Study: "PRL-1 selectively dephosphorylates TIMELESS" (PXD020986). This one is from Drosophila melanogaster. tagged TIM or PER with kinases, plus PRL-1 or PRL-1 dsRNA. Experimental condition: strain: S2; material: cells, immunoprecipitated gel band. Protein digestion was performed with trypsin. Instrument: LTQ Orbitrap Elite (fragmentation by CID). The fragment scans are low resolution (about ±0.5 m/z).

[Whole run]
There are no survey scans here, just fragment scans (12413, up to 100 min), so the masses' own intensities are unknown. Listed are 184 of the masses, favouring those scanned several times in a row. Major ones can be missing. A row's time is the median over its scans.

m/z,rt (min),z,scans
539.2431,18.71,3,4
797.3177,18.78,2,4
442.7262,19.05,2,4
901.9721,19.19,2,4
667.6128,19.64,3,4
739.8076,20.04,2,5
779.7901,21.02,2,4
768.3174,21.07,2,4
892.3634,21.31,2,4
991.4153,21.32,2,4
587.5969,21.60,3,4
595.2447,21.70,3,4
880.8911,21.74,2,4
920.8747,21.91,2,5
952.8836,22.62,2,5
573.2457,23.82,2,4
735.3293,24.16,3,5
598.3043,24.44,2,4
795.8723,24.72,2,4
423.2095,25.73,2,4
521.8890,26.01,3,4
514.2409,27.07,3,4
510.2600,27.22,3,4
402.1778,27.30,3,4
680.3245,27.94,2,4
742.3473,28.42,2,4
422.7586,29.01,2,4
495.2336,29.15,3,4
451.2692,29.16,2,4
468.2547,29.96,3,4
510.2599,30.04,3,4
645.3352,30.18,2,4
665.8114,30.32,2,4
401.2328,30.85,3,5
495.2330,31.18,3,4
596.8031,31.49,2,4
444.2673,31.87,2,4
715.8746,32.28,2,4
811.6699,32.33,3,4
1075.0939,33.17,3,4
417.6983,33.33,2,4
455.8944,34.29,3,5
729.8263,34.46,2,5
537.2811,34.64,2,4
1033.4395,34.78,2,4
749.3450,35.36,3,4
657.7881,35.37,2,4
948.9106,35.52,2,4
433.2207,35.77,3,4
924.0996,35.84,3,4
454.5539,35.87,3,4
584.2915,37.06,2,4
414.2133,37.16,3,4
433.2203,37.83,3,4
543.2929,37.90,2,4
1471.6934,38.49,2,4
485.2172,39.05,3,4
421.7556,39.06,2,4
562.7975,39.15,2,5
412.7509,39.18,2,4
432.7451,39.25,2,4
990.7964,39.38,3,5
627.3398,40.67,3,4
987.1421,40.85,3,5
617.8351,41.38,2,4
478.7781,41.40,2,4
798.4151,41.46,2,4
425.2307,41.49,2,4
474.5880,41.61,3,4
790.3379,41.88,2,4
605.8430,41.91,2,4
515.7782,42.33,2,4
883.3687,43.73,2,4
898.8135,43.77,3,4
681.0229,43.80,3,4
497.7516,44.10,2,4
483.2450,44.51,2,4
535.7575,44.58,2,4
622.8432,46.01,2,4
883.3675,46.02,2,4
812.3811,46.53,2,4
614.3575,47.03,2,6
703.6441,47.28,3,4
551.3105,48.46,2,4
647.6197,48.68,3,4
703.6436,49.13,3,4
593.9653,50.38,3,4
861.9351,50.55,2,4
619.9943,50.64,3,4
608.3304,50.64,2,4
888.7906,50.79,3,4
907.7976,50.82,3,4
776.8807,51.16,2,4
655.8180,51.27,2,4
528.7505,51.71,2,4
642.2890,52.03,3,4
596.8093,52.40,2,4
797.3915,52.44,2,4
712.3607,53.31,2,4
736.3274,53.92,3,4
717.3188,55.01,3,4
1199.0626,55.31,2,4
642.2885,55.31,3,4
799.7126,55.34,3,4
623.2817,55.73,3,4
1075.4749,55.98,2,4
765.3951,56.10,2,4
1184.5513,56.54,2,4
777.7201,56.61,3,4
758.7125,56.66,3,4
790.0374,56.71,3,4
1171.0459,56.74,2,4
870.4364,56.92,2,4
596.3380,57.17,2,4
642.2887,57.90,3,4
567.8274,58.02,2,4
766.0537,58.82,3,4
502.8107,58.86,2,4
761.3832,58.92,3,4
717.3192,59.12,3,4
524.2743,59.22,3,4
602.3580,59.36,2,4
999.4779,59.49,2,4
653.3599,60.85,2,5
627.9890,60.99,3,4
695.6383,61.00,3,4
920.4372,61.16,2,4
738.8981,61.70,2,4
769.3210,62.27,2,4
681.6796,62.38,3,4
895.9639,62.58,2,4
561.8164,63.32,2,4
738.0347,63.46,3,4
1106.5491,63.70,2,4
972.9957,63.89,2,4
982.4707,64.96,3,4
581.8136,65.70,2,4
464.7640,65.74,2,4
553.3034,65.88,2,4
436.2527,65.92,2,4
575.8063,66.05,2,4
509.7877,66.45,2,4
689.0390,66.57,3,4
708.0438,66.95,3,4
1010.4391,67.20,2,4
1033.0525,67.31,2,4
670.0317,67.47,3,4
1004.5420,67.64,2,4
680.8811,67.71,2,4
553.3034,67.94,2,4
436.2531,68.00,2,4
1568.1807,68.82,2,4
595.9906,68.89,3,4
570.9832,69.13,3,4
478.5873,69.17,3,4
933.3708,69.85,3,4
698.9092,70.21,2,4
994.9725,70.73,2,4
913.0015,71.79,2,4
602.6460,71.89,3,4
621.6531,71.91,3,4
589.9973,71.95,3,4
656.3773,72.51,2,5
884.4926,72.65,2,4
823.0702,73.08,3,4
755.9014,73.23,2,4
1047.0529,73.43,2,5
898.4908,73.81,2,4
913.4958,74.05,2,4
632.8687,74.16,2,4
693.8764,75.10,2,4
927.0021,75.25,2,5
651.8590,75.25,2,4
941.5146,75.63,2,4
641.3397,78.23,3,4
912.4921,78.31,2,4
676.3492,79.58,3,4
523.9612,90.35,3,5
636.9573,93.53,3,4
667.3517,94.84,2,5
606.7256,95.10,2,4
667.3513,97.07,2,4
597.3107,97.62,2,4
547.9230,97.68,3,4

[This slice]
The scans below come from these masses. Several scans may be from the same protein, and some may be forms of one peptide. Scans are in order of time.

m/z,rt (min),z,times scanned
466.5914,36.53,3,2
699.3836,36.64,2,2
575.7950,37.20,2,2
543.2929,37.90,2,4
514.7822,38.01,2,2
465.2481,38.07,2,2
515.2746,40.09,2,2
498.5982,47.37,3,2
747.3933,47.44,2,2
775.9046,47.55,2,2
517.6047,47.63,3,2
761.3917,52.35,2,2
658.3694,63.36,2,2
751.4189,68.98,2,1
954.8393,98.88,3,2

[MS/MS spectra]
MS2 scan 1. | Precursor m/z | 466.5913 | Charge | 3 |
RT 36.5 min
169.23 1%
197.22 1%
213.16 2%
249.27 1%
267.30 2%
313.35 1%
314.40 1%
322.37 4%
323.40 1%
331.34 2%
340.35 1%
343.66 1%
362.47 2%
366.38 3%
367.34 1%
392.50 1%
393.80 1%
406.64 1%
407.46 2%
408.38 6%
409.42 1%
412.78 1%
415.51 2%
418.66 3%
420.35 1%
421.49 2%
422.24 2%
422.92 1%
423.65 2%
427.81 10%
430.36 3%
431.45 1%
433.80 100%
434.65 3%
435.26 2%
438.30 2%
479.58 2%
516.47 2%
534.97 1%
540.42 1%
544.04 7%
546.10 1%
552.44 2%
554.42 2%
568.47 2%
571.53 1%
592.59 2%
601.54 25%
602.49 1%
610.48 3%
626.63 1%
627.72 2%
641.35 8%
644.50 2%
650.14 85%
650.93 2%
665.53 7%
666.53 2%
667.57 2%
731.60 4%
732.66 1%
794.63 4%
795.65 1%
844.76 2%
Peaks accounted for:
y4	516.47
y5	644.50
y6	731.60
y6++	366.38
y8++	479.58
y9++	544.04
y10++	601.54
y11++	650.14
y11+++	433.80
y11-H2O+++	427.81
y6 isotope	732.66
Assignment: VPDEILSQK[+57.0215]SPK - 0.90

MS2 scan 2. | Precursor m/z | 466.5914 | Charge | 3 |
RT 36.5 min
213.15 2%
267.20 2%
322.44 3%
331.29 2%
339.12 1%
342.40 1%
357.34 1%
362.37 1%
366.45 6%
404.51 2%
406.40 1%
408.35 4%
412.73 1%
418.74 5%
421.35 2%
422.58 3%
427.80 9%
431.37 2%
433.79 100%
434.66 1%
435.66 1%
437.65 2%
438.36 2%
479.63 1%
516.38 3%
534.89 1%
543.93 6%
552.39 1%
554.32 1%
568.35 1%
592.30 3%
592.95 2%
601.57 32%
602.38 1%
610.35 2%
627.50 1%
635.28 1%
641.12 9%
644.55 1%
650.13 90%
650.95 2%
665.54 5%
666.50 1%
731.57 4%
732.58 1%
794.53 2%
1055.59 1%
Same precursor as scan 1 and at about the same time. The peaks in common include scan 1's y4, y6, y6++, y9++, y10++, y11++ and y11+++.
Peaks accounted for:
y3	331.29
y4	516.38
y6	731.57
y6++	366.45
y9++	543.93
y10++	601.57
y11++	650.13
y11+++	433.79
y10-H2O++	592.30
y11-H2O++	641.12
y11-H2O+++	427.80
y6 isotope	732.58
Assignment: VPDEILSQK[+57.0215]SPK - 0.90

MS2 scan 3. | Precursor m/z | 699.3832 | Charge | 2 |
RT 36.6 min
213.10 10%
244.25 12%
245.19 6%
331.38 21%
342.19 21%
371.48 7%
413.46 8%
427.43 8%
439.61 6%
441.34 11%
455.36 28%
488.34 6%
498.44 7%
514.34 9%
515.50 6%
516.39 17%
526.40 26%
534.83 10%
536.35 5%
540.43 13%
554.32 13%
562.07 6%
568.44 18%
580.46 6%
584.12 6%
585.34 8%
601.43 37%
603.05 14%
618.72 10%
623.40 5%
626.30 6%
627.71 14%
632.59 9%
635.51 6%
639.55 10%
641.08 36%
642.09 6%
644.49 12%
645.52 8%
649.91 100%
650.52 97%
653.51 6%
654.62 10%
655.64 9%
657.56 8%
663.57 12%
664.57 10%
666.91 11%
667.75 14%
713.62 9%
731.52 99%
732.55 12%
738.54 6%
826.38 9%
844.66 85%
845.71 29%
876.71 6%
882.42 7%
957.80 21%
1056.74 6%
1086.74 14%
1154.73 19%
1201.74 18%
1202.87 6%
The same neutral mass as scan 1, at another charge and at about the same time. Recurring here: that scan's y4, y5, y6, y10++ and y11++.
Peaks accounted for:
y2	244.25
y3	331.38
y4	516.39
y5	644.49
y6	731.52
y7	844.66
y8	957.80
y9	1086.74
y10	1201.74
y10++	601.43
y11++	649.91
b4	441.34
b5	554.32
b8	882.42
b10	1154.73
y4-H2O	498.44
y11-H2O++	641.08
b5-H2O	536.35
a4	413.46
a5	526.40
y6 isotope	732.55
y7 isotope	845.71
y10 isotope	1202.87
Assignment: VPDEILSQK[+57.0215]SPK - 0.90

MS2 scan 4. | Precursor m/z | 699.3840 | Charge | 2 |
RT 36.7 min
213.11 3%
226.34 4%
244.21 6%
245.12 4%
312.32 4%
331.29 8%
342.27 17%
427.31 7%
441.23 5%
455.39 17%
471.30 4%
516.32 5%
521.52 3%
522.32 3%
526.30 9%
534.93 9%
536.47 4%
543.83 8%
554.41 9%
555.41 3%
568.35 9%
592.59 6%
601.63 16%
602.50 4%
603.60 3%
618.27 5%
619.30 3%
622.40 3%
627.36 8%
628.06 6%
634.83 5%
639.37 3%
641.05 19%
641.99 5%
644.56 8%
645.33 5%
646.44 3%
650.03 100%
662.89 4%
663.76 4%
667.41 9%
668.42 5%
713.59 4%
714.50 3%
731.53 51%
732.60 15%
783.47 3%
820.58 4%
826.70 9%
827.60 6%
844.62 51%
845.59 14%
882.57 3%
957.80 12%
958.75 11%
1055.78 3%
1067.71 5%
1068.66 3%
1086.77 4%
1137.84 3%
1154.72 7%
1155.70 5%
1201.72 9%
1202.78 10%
The same neutral mass as scan 2, at another charge and at about the same time. Shared peaks include that scan's y3, y4, y6, y10++ and y11++.
Peaks accounted for:
y2	244.21
y3	331.29
y4	516.32
y5	644.56
y6	731.53
y7	844.62
y8	957.80
y9	1086.77
y10	1201.72
y10++	601.63
y11++	650.03
b3	312.32
b4	441.23
b5	554.41
b6	667.41
b8	882.57
b9	1067.71
b10	1154.72
y2-H2O	226.34
y5-NH3	627.36
y6-H2O	713.59
y11-H2O++	641.05
b5-H2O	536.47
b5 isotope	555.41
b6 isotope	668.42
y6 isotope	732.60
y7 isotope	845.59
b10 isotope	1155.70
Assignment: VPDEILSQK[+57.0215]SPK - 0.90

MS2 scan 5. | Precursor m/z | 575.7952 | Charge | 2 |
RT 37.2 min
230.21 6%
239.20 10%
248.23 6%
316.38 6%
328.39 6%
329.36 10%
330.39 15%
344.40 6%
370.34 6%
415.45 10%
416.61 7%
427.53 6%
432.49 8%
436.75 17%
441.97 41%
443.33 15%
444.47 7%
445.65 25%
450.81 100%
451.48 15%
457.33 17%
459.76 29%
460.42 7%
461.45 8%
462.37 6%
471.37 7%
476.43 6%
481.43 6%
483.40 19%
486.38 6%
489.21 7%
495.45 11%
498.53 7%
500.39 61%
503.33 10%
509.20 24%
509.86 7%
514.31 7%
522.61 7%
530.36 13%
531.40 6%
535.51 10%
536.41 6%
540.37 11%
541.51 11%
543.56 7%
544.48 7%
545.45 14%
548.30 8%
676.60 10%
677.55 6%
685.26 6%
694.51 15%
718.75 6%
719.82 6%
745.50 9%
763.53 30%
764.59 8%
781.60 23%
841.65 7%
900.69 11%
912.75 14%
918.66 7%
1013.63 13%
Peaks accounted for:
y3	370.34
y4	457.33
y8	841.65
y10	1013.63
b2	239.20
b7	694.51
b8	781.60
b9	918.66
b8-H2O	763.53
b9-H2O++	450.81
b10-H2O++	500.39
b8-H2O isotope	764.59
Assignment: HTATGIISHVD - 0.99

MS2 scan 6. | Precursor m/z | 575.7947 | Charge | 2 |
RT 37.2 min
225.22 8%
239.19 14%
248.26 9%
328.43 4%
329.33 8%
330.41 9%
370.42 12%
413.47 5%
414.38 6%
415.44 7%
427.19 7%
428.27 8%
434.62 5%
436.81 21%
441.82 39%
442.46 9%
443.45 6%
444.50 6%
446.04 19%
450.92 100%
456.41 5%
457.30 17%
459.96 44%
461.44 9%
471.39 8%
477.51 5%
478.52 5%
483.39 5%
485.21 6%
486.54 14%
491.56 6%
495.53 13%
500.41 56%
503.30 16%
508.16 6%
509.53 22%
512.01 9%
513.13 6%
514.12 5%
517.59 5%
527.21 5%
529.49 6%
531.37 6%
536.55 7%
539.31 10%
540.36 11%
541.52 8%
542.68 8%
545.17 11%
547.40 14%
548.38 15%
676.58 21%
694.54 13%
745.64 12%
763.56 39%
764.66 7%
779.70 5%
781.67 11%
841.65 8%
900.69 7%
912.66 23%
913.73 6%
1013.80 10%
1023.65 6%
Same precursor as scan 5 and at about the same time. Recurring here: that scan's b2, b7, b8, y3, y4, y8 and y10.
Peaks accounted for:
y3	370.42
y4	457.30
y8	841.65
y9	912.66
y10	1013.80
b2	239.19
b7	694.54
b8	781.67
b9++	459.96
b10++	509.53
b7-H2O	676.58
b8-H2O	763.56
b9-H2O	900.69
b8-H2O isotope	764.66
y9 isotope	913.73
Assignment: HTATGIISHVD - 0.99

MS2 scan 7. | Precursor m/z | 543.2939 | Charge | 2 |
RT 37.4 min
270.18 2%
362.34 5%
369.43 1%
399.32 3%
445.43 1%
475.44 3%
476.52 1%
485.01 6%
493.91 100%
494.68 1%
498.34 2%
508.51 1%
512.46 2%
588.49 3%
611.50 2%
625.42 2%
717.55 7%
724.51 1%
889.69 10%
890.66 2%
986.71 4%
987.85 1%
Peaks accounted for:
y3	362.34
y4	475.44
y5	588.49
y6	717.55
y7	889.69
y8	986.71
y8++	493.91
b4	498.34
b5	611.50
b6	724.51
y8-H2O++	485.01
y4 isotope	476.52
y7 isotope	890.66
y8 isotope	987.85
Assignment: VPD[+57.0215]EILSQK - 0.85

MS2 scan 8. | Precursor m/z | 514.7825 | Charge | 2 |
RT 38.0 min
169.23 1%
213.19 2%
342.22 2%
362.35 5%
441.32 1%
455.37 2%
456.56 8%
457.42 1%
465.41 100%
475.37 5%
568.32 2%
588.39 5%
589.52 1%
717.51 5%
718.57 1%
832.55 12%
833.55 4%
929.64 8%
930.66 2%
Compared with scan 7, the neutral mass is about 57.02 Da lighter. The peaks in common include scan 7's y3, y4, y5 and y6. Moved by the same mass, divided by the ion's charge: scan 7's b4 to 441.32, y7 to 832.55, y8 to 929.64, y8++ to 465.41.
Peaks accounted for:
y3	362.35
y4	475.37
y5	588.39
y6	717.51
y7	832.55
y8	929.64
y8++	465.41
b4	441.32
y8-H2O++	456.56
a2	169.23
y5 isotope	589.52
y6 isotope	718.57
y7 isotope	833.55
y8 isotope	930.66
Assignment: VPDEILSQK - 0.99

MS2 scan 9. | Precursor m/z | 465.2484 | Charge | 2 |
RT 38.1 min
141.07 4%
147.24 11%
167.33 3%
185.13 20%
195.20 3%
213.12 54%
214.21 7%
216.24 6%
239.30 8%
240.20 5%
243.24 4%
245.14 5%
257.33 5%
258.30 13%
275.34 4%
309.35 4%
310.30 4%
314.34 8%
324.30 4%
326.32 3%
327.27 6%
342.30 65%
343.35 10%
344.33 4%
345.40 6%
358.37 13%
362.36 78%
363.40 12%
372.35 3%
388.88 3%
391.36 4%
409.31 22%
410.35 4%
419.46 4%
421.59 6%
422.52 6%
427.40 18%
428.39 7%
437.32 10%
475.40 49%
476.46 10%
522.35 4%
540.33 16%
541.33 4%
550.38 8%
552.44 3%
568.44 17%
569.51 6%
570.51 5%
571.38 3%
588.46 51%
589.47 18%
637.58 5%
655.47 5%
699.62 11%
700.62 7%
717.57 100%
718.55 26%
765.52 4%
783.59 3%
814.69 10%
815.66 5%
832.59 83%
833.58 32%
Against scan 8, the neutral mass is about 99.07 Da lighter. Shared peaks include scan 8's y3, y4, y5, y6 and y7. Shifted by that mass: scan 8's b4 to 342.30 (b3 here).
Peaks accounted for:
y1	147.24
y2	275.34
y3	362.36
y4	475.40
y5	588.46
y6	717.57
y7	832.59
b2	213.12
b3	342.30
b5	568.44
b6	655.47
b7	783.59
y2-H2O	257.33
y2-NH3	258.30
y3-NH3	345.40
y6-H2O	699.62
b2-H2O	195.20
b3-H2O	324.30
b4-H2O	437.32
b5-H2O	550.38
b7-H2O	765.52
a2	185.13
a3	314.34
y3 isotope	363.40
y4 isotope	476.46
b5 isotope	569.51
y5 isotope	589.47
y6 isotope	718.55
y7 isotope	833.58
Assignment: PDEILSQK - 0.99

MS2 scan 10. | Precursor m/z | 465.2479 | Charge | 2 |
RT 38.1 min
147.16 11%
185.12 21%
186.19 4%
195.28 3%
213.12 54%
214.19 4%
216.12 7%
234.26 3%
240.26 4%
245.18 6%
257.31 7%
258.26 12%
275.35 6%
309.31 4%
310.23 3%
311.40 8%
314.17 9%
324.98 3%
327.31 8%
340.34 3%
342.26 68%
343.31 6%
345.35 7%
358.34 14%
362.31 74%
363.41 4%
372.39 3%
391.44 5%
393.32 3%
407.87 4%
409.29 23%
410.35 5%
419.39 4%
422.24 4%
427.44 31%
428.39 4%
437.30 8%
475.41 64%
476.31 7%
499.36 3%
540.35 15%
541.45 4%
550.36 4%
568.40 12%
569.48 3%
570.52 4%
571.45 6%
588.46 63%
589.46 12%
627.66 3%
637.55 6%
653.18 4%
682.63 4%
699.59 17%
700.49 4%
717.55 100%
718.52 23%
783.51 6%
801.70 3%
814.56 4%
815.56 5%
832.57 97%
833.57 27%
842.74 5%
The same precursor as scan 9 and at about the same time. Recurring here: that scan's b7, y1, y2, y3, y4, y5, y6 and y7.
Peaks accounted for:
y1	147.16
y2	275.35
y3	362.31
y4	475.41
y5	588.46
y6	717.55
y7	832.57
b2	213.12
b3	342.26
b5	568.40
b7	783.51
y2-H2O	257.31
y2-NH3	258.26
y3-NH3	345.35
y5-H2O	570.52
y5-NH3	571.45
y6-H2O	699.59
y7-H2O	814.56
y7-NH3	815.56
b4-H2O	437.30
b5-H2O	550.36
a2	185.12
a3	314.17
y3 isotope	363.41
y4 isotope	476.31
b5 isotope	569.48
y5 isotope	589.46
y6 isotope	718.52
y7 isotope	833.57
Assignment: PDEILSQK - 0.99

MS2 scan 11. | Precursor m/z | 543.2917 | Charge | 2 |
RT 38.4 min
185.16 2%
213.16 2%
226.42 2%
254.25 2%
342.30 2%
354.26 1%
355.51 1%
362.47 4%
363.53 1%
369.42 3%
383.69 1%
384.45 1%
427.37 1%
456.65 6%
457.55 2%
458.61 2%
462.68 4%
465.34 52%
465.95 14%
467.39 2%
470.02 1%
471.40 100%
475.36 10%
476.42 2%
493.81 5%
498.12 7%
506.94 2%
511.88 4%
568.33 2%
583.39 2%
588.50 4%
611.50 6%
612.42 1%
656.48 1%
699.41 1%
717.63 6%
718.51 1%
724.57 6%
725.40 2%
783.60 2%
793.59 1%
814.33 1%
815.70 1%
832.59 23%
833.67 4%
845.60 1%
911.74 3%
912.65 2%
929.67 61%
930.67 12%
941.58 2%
The same precursor as scan 7. A modification may sit on another residue here, which would move the fragments between the two sites. The peaks in common include scan 7's b5, b6, y3, y4, y5 and y6.
Peaks accounted for:
y3	362.47
y4	475.36
y5	588.50
y6	717.63
y7	832.59
y8	929.67
y8++	465.34
b2	254.25
b3	369.42
b5	611.50
b6	724.57
a2	226.42
a5	583.39
y4 isotope	476.42
b5 isotope	612.42
y6 isotope	718.51
b6 isotope	725.40
y7 isotope	833.67
y8 isotope	930.67
Assignment: [+57.0215]-VPDEILSQK - 0.85

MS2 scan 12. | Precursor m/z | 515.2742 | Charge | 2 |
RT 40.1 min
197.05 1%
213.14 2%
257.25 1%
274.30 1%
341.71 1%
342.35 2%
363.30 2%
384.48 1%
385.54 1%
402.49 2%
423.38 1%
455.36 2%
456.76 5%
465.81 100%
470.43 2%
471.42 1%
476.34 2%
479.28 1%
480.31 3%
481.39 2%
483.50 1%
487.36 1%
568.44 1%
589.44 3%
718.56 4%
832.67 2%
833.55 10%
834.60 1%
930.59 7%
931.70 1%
Relative to scan 7, this peptide measures about 56.04 Da lighter. Shifted by that mass, divided by the ion's charge: that scan's y7 to 833.55, y8 to 930.59, y8++ to 465.81.
Peaks accounted for:
y3	363.30
y5	589.44
y6	718.56
y7	833.55
y8	930.59
y8++	465.81
y8-H2O++	456.76
y7 isotope	834.60
y8 isotope	931.70
Assignment: VPDEILSQ[+0.9840]K - 0.95

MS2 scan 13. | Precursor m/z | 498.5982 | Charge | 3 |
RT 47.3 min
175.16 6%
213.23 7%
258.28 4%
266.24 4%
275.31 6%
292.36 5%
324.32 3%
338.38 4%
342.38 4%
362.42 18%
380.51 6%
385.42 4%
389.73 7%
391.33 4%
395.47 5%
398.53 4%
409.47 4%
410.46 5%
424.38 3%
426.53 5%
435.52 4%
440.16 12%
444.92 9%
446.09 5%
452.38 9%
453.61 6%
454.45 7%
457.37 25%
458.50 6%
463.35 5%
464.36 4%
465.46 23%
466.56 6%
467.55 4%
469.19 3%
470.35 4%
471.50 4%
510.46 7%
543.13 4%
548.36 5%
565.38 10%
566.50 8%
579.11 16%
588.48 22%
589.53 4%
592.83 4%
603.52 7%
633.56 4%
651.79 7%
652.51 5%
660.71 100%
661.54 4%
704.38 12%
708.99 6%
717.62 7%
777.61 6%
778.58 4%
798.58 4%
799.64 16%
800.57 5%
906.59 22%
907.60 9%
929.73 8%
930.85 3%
Against scan 7, the neutral mass is about 408.20 Da heavier. Recurring here: that scan's y3, y5 and y6. Shifted by that mass: scan 7's b4 to 906.59 (b8 here).
Peaks accounted for:
y2	275.31
y3	362.42
y5	588.48
y6	717.62
y8	929.73
y8++	465.46
y10++	579.11
y11++	660.71
b2	175.16
b3	338.38
b5	565.38
b7	777.61
b8	906.59
y4-H2O	457.37
b8-H2O++	444.92
y5 isotope	589.53
b8 isotope	907.60
y8 isotope	930.85
Assignment: SSYKVPDEILSQK - 0.99

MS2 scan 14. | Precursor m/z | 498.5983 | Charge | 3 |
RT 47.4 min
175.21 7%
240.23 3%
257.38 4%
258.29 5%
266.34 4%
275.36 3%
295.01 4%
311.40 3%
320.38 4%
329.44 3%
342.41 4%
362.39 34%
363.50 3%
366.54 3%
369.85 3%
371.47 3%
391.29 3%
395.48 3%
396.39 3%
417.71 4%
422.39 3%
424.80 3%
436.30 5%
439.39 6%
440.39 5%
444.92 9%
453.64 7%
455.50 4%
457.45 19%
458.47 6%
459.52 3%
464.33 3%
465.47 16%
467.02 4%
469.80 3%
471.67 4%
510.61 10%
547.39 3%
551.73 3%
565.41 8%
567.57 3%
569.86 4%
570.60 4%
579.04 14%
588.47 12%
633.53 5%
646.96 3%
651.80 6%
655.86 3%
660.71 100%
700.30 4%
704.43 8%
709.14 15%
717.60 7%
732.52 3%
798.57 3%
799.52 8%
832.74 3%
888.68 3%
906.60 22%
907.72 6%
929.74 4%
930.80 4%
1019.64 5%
The same precursor as scan 13 and at about the same time. Recurring here: scan 13's y2, y3, y5, y6, y8, y8++, y10++ and y11++.
Peaks accounted for:
y2	275.36
y3	362.39
y5	588.47
y6	717.60
y8	929.74
y8++	465.47
y10++	579.04
y11++	660.71
b2	175.21
b5	565.41
b8	906.60
b9	1019.64
b9++	510.61
y2-NH3	258.29
y4-H2O	457.45
b5-H2O	547.39
b8-H2O++	444.92
y3 isotope	363.50
b8 isotope	907.72
Assignment: SSYKVPDEILSQK - 0.99

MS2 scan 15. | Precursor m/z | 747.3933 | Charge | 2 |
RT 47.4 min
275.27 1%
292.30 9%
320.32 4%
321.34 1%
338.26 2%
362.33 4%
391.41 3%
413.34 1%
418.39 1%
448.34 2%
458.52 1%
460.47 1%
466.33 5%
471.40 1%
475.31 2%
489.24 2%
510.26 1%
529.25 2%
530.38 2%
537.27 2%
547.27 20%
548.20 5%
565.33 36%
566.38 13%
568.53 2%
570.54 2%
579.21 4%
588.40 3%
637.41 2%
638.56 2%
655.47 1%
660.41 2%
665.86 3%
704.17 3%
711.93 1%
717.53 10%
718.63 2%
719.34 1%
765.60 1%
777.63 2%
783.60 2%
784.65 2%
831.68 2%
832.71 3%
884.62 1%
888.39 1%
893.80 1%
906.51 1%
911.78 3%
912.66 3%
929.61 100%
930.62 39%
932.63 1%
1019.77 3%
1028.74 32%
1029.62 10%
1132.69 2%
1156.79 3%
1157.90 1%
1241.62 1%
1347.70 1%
Same neutral mass as scan 13, at another charge and at about the same time. The peaks in common include scan 13's b5, b7, y3, y5, y6, y8, y10++ and y11++.
Peaks accounted for:
y3	362.33
y5	588.40
y6	717.53
y7	832.71
y8	929.61
y9	1028.74
y10	1156.79
y10++	579.21
y11++	660.41
y12++	704.17
b4	466.33
b5	565.33
b7	777.63
b9	1019.77
b10	1132.69
y8-H2O	911.78
b3-H2O	320.32
b5-H2O	547.27
a5	537.27
b5-H2O isotope	548.20
b5 isotope	566.38
y6 isotope	718.63
y8 isotope	930.62
y9 isotope	1029.62
y10 isotope	1157.90
Assignment: SSYKVPDEILSQK - 0.99

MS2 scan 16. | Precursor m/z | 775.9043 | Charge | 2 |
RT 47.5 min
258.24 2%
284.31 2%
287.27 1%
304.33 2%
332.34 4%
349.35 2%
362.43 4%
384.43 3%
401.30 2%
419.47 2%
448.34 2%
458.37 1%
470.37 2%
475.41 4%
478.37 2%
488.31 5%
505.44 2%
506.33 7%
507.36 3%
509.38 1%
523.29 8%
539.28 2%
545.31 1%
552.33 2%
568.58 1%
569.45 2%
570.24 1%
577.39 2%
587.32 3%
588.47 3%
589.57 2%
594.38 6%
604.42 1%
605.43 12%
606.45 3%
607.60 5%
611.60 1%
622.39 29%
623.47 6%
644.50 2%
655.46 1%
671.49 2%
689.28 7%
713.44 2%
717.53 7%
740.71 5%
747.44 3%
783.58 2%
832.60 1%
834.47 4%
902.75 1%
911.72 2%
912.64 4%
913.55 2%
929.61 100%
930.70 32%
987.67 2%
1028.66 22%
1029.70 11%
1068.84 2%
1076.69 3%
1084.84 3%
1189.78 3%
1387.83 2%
Against scan 14, the neutral mass is about 57.02 Da heavier. The peaks in common include that scan's y3, y5, y6 and y8. Shifted by that mass, divided by the ion's charge: scan 14's b5 to 622.39, b9 to 1076.69, y10++ to 607.60.
Peaks accounted for:
y3	362.43
y4	475.41
y5	588.47
y6	717.53
y8	929.61
y9	1028.66
y10++	607.60
b4	523.29
b5	622.39
b7	834.47
b9	1076.69
b10	1189.78
y8-H2O	911.72
y8-NH3	912.64
b4-H2O	505.44
b4-NH3	506.33
b5-NH3	605.43
a5	594.38
b4-NH3 isotope	507.36
b5-NH3 isotope	606.45
b5 isotope	623.47
y8-NH3 isotope	913.55
y8 isotope	930.70
y9 isotope	1029.70
Assignment: SSYK[+57.0215]VPDEILSQK - 0.70; [+57.0215]-SSYKVPDEILSQK - 0.20
The doubt is over which residue is modified.

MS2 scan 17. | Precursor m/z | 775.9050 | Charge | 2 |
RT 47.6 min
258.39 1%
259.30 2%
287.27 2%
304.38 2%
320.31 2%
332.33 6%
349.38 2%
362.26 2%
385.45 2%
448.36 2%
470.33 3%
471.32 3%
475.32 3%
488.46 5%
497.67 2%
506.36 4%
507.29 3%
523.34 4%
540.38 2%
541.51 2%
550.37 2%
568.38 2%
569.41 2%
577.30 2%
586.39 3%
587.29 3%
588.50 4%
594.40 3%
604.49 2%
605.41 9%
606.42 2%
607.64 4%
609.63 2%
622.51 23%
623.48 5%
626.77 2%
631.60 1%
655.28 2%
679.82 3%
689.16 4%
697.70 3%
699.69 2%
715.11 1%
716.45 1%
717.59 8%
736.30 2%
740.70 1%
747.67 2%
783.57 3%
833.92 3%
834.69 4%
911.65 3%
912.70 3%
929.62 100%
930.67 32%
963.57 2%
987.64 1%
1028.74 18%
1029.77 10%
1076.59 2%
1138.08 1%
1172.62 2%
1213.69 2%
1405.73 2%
Peaks accounted for: nothing assigned
Assignment: not identified

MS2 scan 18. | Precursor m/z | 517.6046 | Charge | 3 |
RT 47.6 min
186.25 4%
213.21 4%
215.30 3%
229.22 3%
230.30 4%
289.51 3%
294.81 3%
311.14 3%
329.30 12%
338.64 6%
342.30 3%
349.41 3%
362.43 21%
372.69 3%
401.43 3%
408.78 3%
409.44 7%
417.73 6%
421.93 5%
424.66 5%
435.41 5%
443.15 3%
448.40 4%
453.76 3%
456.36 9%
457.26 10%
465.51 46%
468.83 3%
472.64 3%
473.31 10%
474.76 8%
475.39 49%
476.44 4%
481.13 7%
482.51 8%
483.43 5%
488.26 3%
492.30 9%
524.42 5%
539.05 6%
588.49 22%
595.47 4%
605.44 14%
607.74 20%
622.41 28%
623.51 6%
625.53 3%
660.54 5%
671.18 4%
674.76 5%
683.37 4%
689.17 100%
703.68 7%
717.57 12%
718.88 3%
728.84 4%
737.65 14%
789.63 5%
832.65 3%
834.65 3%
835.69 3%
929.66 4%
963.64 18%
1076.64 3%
Peaks accounted for:
y3	362.43
y4	475.39
y5	588.49
y5++	294.81
y6	717.57
y7	832.65
y8	929.66
y8++	465.51
y11++	660.54
b5	622.41
b7	834.65
b8	963.64
b8++	482.51
b9	1076.64
b9++	539.05
b10++	595.47
y8-H2O++	456.36
b5-NH3	605.44
b8-H2O++	473.31
y4 isotope	476.44
b5 isotope	623.51
Assignment: [+57.0215]-SSYKVPDEILSQK - 0.40; SSYK[+57.0215]VPDEILSQK - 0.35
The doubt is over which residue is modified.

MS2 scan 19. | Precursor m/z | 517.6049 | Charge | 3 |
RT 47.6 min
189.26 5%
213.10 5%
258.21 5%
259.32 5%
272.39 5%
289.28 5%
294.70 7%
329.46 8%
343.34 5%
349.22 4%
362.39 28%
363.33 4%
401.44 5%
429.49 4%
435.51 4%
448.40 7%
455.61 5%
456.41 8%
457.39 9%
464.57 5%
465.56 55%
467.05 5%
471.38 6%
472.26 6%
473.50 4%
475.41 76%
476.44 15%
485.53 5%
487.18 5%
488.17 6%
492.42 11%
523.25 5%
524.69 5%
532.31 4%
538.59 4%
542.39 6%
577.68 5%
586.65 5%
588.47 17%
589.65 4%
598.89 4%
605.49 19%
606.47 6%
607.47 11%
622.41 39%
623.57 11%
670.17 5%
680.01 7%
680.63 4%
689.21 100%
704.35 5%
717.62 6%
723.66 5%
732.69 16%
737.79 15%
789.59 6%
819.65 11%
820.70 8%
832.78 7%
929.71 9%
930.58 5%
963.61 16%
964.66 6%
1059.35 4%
Compared with scan 14, the neutral mass is about 57.02 Da heavier. Recurring here: scan 14's y3, y5, y6, y8 and y8++. Moved by the same mass, divided by the ion's charge: scan 14's b5 to 622.41, b8 to 963.61, y10++ to 607.47, y11++ to 689.21.
Peaks accounted for:
y3	362.39
y4	475.41
y5	588.47
y6	717.62
y8	929.71
y8++	465.56
y10++	607.47
y11++	689.21
y12++	732.69
b5	622.41
b8	963.61
y4-H2O	457.39
b5-NH3	605.49
y3 isotope	363.33
y4 isotope	476.44
y5 isotope	589.65
b5-NH3 isotope	606.47
b5 isotope	623.57
y8 isotope	930.58
b8 isotope	964.66
Assignment: SSYK[+57.0215]VPDEILSQK - 0.85

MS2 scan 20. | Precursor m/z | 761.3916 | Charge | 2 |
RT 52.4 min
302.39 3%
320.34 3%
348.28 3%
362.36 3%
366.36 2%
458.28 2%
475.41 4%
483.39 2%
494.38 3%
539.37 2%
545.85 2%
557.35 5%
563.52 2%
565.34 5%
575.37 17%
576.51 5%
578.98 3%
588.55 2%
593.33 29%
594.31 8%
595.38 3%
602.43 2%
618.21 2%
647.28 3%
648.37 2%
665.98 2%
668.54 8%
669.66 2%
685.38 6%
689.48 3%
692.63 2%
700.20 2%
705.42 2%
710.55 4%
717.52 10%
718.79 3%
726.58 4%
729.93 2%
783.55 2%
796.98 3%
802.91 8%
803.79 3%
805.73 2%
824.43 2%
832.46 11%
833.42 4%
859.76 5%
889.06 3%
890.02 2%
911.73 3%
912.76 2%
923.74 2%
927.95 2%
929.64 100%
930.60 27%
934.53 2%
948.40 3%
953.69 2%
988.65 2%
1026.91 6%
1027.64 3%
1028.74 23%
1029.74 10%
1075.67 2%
Peaks accounted for:
y3	362.36
y4	475.41
y5	588.55
y6	717.52
y7	832.46
y8	929.64
y9	1028.74
b3	366.36
b4	494.38
b5	593.33
b8	934.53
b3-H2O	348.28
b5-H2O	575.37
a5	565.34
b5 isotope	594.31
y7 isotope	833.42
y8 isotope	930.60
y9 isotope	1029.74
Assignment: [+27.9949]-SSYKVPDEILSQK - 0.30; S[+27.9949]SYKVPDEILSQK - 0.30; SS[+27.9949]YKVPDEILSQK - 0.30
The doubt is over which residue is modified.

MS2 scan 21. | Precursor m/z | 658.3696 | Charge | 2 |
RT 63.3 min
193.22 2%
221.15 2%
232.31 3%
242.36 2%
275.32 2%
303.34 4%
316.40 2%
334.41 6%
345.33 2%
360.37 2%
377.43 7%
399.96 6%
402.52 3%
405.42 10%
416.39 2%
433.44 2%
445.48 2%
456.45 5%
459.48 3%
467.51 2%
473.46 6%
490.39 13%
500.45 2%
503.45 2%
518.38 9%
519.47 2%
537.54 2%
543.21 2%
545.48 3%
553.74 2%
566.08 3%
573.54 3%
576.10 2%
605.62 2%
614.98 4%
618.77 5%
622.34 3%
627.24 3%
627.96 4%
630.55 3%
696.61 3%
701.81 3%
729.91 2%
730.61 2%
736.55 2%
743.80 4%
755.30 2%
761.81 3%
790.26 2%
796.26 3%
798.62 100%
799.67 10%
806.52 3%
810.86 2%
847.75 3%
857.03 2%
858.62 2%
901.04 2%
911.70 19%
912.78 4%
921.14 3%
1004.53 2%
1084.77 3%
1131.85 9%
Peaks accounted for:
y2	232.31
y3	345.33
y5	573.54
y7	798.62
y7++	399.96
y8	911.70
y8++	456.45
y10	1131.85
b3	242.36
b4	405.42
b5	518.38
b8	858.62
b10	1084.77
b5-H2O	500.45
a4	377.43
a5	490.39
b5 isotope	519.47
y7 isotope	799.67
y8 isotope	912.78
Assignment: ALGYLPQDLIGR - 0.99

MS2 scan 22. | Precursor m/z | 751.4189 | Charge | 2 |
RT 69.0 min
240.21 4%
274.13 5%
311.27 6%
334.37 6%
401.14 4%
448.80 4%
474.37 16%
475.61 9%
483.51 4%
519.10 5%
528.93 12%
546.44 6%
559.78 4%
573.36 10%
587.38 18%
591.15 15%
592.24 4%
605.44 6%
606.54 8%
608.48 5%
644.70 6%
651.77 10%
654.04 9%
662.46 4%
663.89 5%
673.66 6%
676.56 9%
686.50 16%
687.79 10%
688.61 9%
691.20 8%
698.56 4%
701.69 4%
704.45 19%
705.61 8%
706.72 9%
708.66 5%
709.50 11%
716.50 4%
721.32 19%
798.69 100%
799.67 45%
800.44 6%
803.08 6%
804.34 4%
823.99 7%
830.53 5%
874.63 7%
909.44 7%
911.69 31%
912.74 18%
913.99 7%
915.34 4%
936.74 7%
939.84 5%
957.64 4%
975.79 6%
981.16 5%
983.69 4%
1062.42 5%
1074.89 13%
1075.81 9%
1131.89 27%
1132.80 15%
Against scan 21, this peptide measures about 186.10 Da heavier. Shared peaks include that scan's y7, y8 and y10. Shifted by that mass: scan 21's b5 to 704.45 (b7 here).
Peaks accounted for:
y6	701.69
y7	798.69
y8	911.69
y9	1074.89
y10	1131.89
b7	704.45
b3-H2O	240.21
b7-H2O	686.50
a7	676.56
y5 or b6-H2O	573.36
b7 isotope	705.61
y7 isotope	799.67
y8 isotope	912.74
y9 isotope	1075.81
y10 isotope	1132.80
Assignment: VSALGYLPQDLIGR - 0.90

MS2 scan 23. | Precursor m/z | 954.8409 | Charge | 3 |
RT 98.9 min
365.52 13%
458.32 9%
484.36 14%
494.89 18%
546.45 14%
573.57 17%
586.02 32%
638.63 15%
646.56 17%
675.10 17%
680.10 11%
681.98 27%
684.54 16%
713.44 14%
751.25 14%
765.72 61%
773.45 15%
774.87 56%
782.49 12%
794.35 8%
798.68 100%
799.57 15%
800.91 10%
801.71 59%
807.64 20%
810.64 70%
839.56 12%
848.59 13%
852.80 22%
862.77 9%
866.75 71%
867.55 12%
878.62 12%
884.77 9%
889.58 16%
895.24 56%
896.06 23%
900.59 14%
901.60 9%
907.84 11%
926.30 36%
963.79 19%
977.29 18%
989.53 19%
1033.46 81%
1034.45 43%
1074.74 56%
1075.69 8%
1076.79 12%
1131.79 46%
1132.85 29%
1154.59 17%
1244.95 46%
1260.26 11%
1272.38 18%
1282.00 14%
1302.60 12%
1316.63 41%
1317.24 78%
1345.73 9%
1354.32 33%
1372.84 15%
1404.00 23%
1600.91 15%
Compared with scan 22, this peptide measures about 1360.68 Da heavier. Recurring here: scan 22's y7, y9 and y10.
Peaks accounted for:
y5	573.57
y7	798.68
y9	1074.74
y10	1131.79
y11	1244.95
b16++	774.87
b19++	895.24
b21++	1033.46
b26++	1316.63
y6-NH3	684.54
b9-H2O	900.59
b16-H2O++	765.72
y7 isotope	799.57
b9-H2O isotope	901.60
y9 isotope	1075.69
Assignment: HTATGIISHVDSAAVSALGYLPQDLIGR - 0.90

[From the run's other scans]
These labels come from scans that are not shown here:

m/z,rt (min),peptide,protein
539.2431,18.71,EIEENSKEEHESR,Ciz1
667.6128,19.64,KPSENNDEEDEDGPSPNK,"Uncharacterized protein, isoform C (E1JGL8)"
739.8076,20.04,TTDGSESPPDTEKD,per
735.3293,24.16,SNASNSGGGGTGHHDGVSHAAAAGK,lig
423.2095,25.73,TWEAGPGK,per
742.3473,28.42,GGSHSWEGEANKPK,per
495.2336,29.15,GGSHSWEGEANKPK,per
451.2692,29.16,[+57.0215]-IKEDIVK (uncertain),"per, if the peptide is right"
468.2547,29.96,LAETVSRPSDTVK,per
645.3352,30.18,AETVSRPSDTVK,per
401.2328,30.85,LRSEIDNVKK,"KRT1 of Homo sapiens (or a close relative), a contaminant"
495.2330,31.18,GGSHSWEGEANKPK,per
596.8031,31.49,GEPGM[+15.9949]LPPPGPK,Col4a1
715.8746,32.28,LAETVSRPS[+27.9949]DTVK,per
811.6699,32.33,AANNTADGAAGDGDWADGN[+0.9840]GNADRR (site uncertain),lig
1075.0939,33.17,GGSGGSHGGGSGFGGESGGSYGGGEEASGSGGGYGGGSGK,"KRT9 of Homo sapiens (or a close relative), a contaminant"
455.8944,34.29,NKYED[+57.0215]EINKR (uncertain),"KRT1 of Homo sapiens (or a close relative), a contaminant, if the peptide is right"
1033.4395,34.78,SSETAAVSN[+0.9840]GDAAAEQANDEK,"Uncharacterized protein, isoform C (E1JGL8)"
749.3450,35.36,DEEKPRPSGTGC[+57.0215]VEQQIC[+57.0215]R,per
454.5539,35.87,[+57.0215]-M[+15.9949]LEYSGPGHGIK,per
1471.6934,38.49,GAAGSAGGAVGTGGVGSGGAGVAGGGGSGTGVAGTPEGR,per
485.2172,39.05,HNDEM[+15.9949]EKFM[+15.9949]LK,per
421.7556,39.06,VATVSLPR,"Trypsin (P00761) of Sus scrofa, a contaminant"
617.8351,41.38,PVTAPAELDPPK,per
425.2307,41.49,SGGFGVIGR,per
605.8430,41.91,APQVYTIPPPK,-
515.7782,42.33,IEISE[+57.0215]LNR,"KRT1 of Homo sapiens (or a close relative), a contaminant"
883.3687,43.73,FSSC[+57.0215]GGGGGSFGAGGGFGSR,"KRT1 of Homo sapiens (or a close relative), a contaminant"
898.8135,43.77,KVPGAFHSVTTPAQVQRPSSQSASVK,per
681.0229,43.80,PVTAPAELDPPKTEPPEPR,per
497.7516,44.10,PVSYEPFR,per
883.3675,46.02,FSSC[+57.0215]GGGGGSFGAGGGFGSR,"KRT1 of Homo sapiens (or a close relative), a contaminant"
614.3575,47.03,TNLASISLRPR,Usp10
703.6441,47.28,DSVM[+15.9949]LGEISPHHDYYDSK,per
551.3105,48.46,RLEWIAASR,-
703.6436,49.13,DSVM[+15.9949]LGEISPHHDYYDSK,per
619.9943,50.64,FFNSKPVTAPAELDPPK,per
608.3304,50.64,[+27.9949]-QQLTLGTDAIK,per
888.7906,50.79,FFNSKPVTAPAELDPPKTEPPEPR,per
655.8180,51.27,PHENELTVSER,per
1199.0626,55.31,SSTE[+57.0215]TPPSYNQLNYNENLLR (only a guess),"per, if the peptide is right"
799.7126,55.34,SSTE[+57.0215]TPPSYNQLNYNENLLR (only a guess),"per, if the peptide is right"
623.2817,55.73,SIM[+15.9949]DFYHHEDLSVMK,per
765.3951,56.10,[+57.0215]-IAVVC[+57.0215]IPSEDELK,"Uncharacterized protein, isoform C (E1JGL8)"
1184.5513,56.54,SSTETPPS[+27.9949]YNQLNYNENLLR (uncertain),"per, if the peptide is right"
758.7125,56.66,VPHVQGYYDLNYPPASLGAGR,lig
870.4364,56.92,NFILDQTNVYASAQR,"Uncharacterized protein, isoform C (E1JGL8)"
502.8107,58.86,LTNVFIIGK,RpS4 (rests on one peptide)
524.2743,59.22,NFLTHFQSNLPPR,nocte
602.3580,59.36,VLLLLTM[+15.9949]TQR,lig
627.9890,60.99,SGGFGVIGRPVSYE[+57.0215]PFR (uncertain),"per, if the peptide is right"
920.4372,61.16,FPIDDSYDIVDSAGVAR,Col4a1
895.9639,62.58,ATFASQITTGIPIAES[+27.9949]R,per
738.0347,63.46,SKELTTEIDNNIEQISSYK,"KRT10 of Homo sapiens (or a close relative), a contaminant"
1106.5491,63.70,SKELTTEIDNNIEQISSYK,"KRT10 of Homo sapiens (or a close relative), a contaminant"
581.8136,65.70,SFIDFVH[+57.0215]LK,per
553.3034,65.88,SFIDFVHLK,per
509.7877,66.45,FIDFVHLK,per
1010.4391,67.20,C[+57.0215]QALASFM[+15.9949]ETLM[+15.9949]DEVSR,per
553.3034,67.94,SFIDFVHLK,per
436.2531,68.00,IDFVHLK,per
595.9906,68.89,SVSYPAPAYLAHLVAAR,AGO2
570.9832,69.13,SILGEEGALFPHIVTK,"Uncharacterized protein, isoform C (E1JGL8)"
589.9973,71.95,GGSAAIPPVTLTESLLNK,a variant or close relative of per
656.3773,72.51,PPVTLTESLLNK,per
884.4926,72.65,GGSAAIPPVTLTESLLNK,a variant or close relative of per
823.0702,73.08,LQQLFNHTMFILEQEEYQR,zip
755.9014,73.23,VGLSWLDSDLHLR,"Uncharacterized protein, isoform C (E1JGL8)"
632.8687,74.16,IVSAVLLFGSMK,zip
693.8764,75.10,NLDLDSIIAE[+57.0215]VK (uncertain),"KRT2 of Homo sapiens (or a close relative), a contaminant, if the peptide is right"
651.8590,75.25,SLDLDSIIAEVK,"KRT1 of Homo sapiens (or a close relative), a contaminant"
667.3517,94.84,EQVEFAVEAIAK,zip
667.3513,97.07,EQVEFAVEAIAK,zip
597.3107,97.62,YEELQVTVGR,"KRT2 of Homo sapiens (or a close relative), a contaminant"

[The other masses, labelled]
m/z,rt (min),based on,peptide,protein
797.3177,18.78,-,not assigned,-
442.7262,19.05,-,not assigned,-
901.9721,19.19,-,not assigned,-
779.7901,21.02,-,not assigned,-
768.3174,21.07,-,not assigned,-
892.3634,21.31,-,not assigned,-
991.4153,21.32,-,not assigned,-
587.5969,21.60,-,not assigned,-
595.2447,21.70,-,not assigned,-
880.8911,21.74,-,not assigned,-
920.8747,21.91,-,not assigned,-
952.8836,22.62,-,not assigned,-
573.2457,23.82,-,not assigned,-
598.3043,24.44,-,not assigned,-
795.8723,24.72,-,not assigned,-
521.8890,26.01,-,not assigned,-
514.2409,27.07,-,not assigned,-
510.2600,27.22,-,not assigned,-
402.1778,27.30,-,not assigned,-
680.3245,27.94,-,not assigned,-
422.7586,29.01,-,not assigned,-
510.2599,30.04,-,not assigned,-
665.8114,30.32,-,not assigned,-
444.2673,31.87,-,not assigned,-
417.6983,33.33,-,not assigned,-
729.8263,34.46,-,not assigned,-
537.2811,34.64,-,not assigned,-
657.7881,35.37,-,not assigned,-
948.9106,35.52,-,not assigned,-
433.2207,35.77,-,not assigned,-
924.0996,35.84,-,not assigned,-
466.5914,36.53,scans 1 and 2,VPDEILSQK[+57.0215]SPK,per
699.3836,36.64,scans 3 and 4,VPDEILSQK[+57.0215]SPK,per
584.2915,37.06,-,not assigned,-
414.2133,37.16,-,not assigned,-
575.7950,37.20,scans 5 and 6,HTATGIISHVD,per
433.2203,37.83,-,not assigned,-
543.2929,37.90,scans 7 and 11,[+57.0215]-VPDEILSQK,per
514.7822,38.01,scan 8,VPDEILSQK,per
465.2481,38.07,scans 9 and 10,PDEILSQK,per
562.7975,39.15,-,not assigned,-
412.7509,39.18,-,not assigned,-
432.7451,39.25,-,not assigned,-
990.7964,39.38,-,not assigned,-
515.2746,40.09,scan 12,VPDEILSQ[+0.9840]K,per
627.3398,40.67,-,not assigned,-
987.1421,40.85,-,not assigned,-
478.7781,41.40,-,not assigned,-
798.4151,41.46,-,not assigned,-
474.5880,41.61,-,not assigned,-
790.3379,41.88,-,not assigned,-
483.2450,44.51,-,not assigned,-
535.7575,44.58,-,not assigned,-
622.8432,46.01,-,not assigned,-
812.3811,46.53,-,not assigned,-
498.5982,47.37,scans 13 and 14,SSYKVPDEILSQK,per
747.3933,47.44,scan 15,SSYKVPDEILSQK,per
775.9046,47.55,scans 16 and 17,SSYK[+57.0215]VPDEILSQK (site uncertain),per
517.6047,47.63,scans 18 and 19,SSYK[+57.0215]VPDEILSQK,per
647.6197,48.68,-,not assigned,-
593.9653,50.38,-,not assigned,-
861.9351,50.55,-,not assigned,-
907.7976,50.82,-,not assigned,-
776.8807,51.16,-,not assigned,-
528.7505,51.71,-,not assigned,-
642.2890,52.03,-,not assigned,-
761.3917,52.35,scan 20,[+27.9949]-SSYKVPDEILSQK (site uncertain),per
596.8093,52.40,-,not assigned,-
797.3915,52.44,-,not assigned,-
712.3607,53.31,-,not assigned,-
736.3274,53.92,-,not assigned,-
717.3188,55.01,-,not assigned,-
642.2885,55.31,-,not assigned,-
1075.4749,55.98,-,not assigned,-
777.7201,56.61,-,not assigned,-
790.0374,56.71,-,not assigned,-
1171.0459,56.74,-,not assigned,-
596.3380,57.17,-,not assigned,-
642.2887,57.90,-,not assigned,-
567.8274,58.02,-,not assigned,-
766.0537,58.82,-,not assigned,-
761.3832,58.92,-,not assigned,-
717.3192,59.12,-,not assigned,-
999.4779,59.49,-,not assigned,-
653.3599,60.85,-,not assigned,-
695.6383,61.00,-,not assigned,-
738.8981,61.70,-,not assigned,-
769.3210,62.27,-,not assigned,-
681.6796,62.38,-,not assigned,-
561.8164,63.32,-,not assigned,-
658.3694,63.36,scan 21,ALGYLPQDLIGR,per
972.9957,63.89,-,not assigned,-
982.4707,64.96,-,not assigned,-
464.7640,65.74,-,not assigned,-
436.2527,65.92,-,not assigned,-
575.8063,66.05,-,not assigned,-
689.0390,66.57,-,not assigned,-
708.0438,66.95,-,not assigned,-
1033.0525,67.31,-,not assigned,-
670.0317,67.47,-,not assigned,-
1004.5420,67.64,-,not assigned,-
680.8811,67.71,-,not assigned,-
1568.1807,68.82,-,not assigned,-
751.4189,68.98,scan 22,VSALGYLPQDLIGR,per
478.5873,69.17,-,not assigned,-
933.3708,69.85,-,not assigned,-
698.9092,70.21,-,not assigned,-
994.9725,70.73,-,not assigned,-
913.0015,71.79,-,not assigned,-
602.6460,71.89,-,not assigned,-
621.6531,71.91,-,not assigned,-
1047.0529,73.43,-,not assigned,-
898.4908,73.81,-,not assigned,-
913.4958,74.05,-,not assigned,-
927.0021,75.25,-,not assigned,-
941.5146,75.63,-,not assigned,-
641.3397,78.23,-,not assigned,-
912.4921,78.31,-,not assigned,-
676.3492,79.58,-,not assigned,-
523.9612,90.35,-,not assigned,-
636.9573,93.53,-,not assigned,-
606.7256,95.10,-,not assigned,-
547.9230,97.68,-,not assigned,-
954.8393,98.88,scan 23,HTATGIISHVDSAAVSALGYLPQDLIGR,per

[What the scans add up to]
- Scans 1, 2, 3, 4, 5, 6, 7, 8, 9, 10, 11, 12, 13, 14, 15, 16, 19, 20, 21, 22 and 23: 8 peptides of Period circadian protein (per, P07663). These scans cover residues 375-390 and 395-422 of its 1224 residues. Scan 18 may belong here too.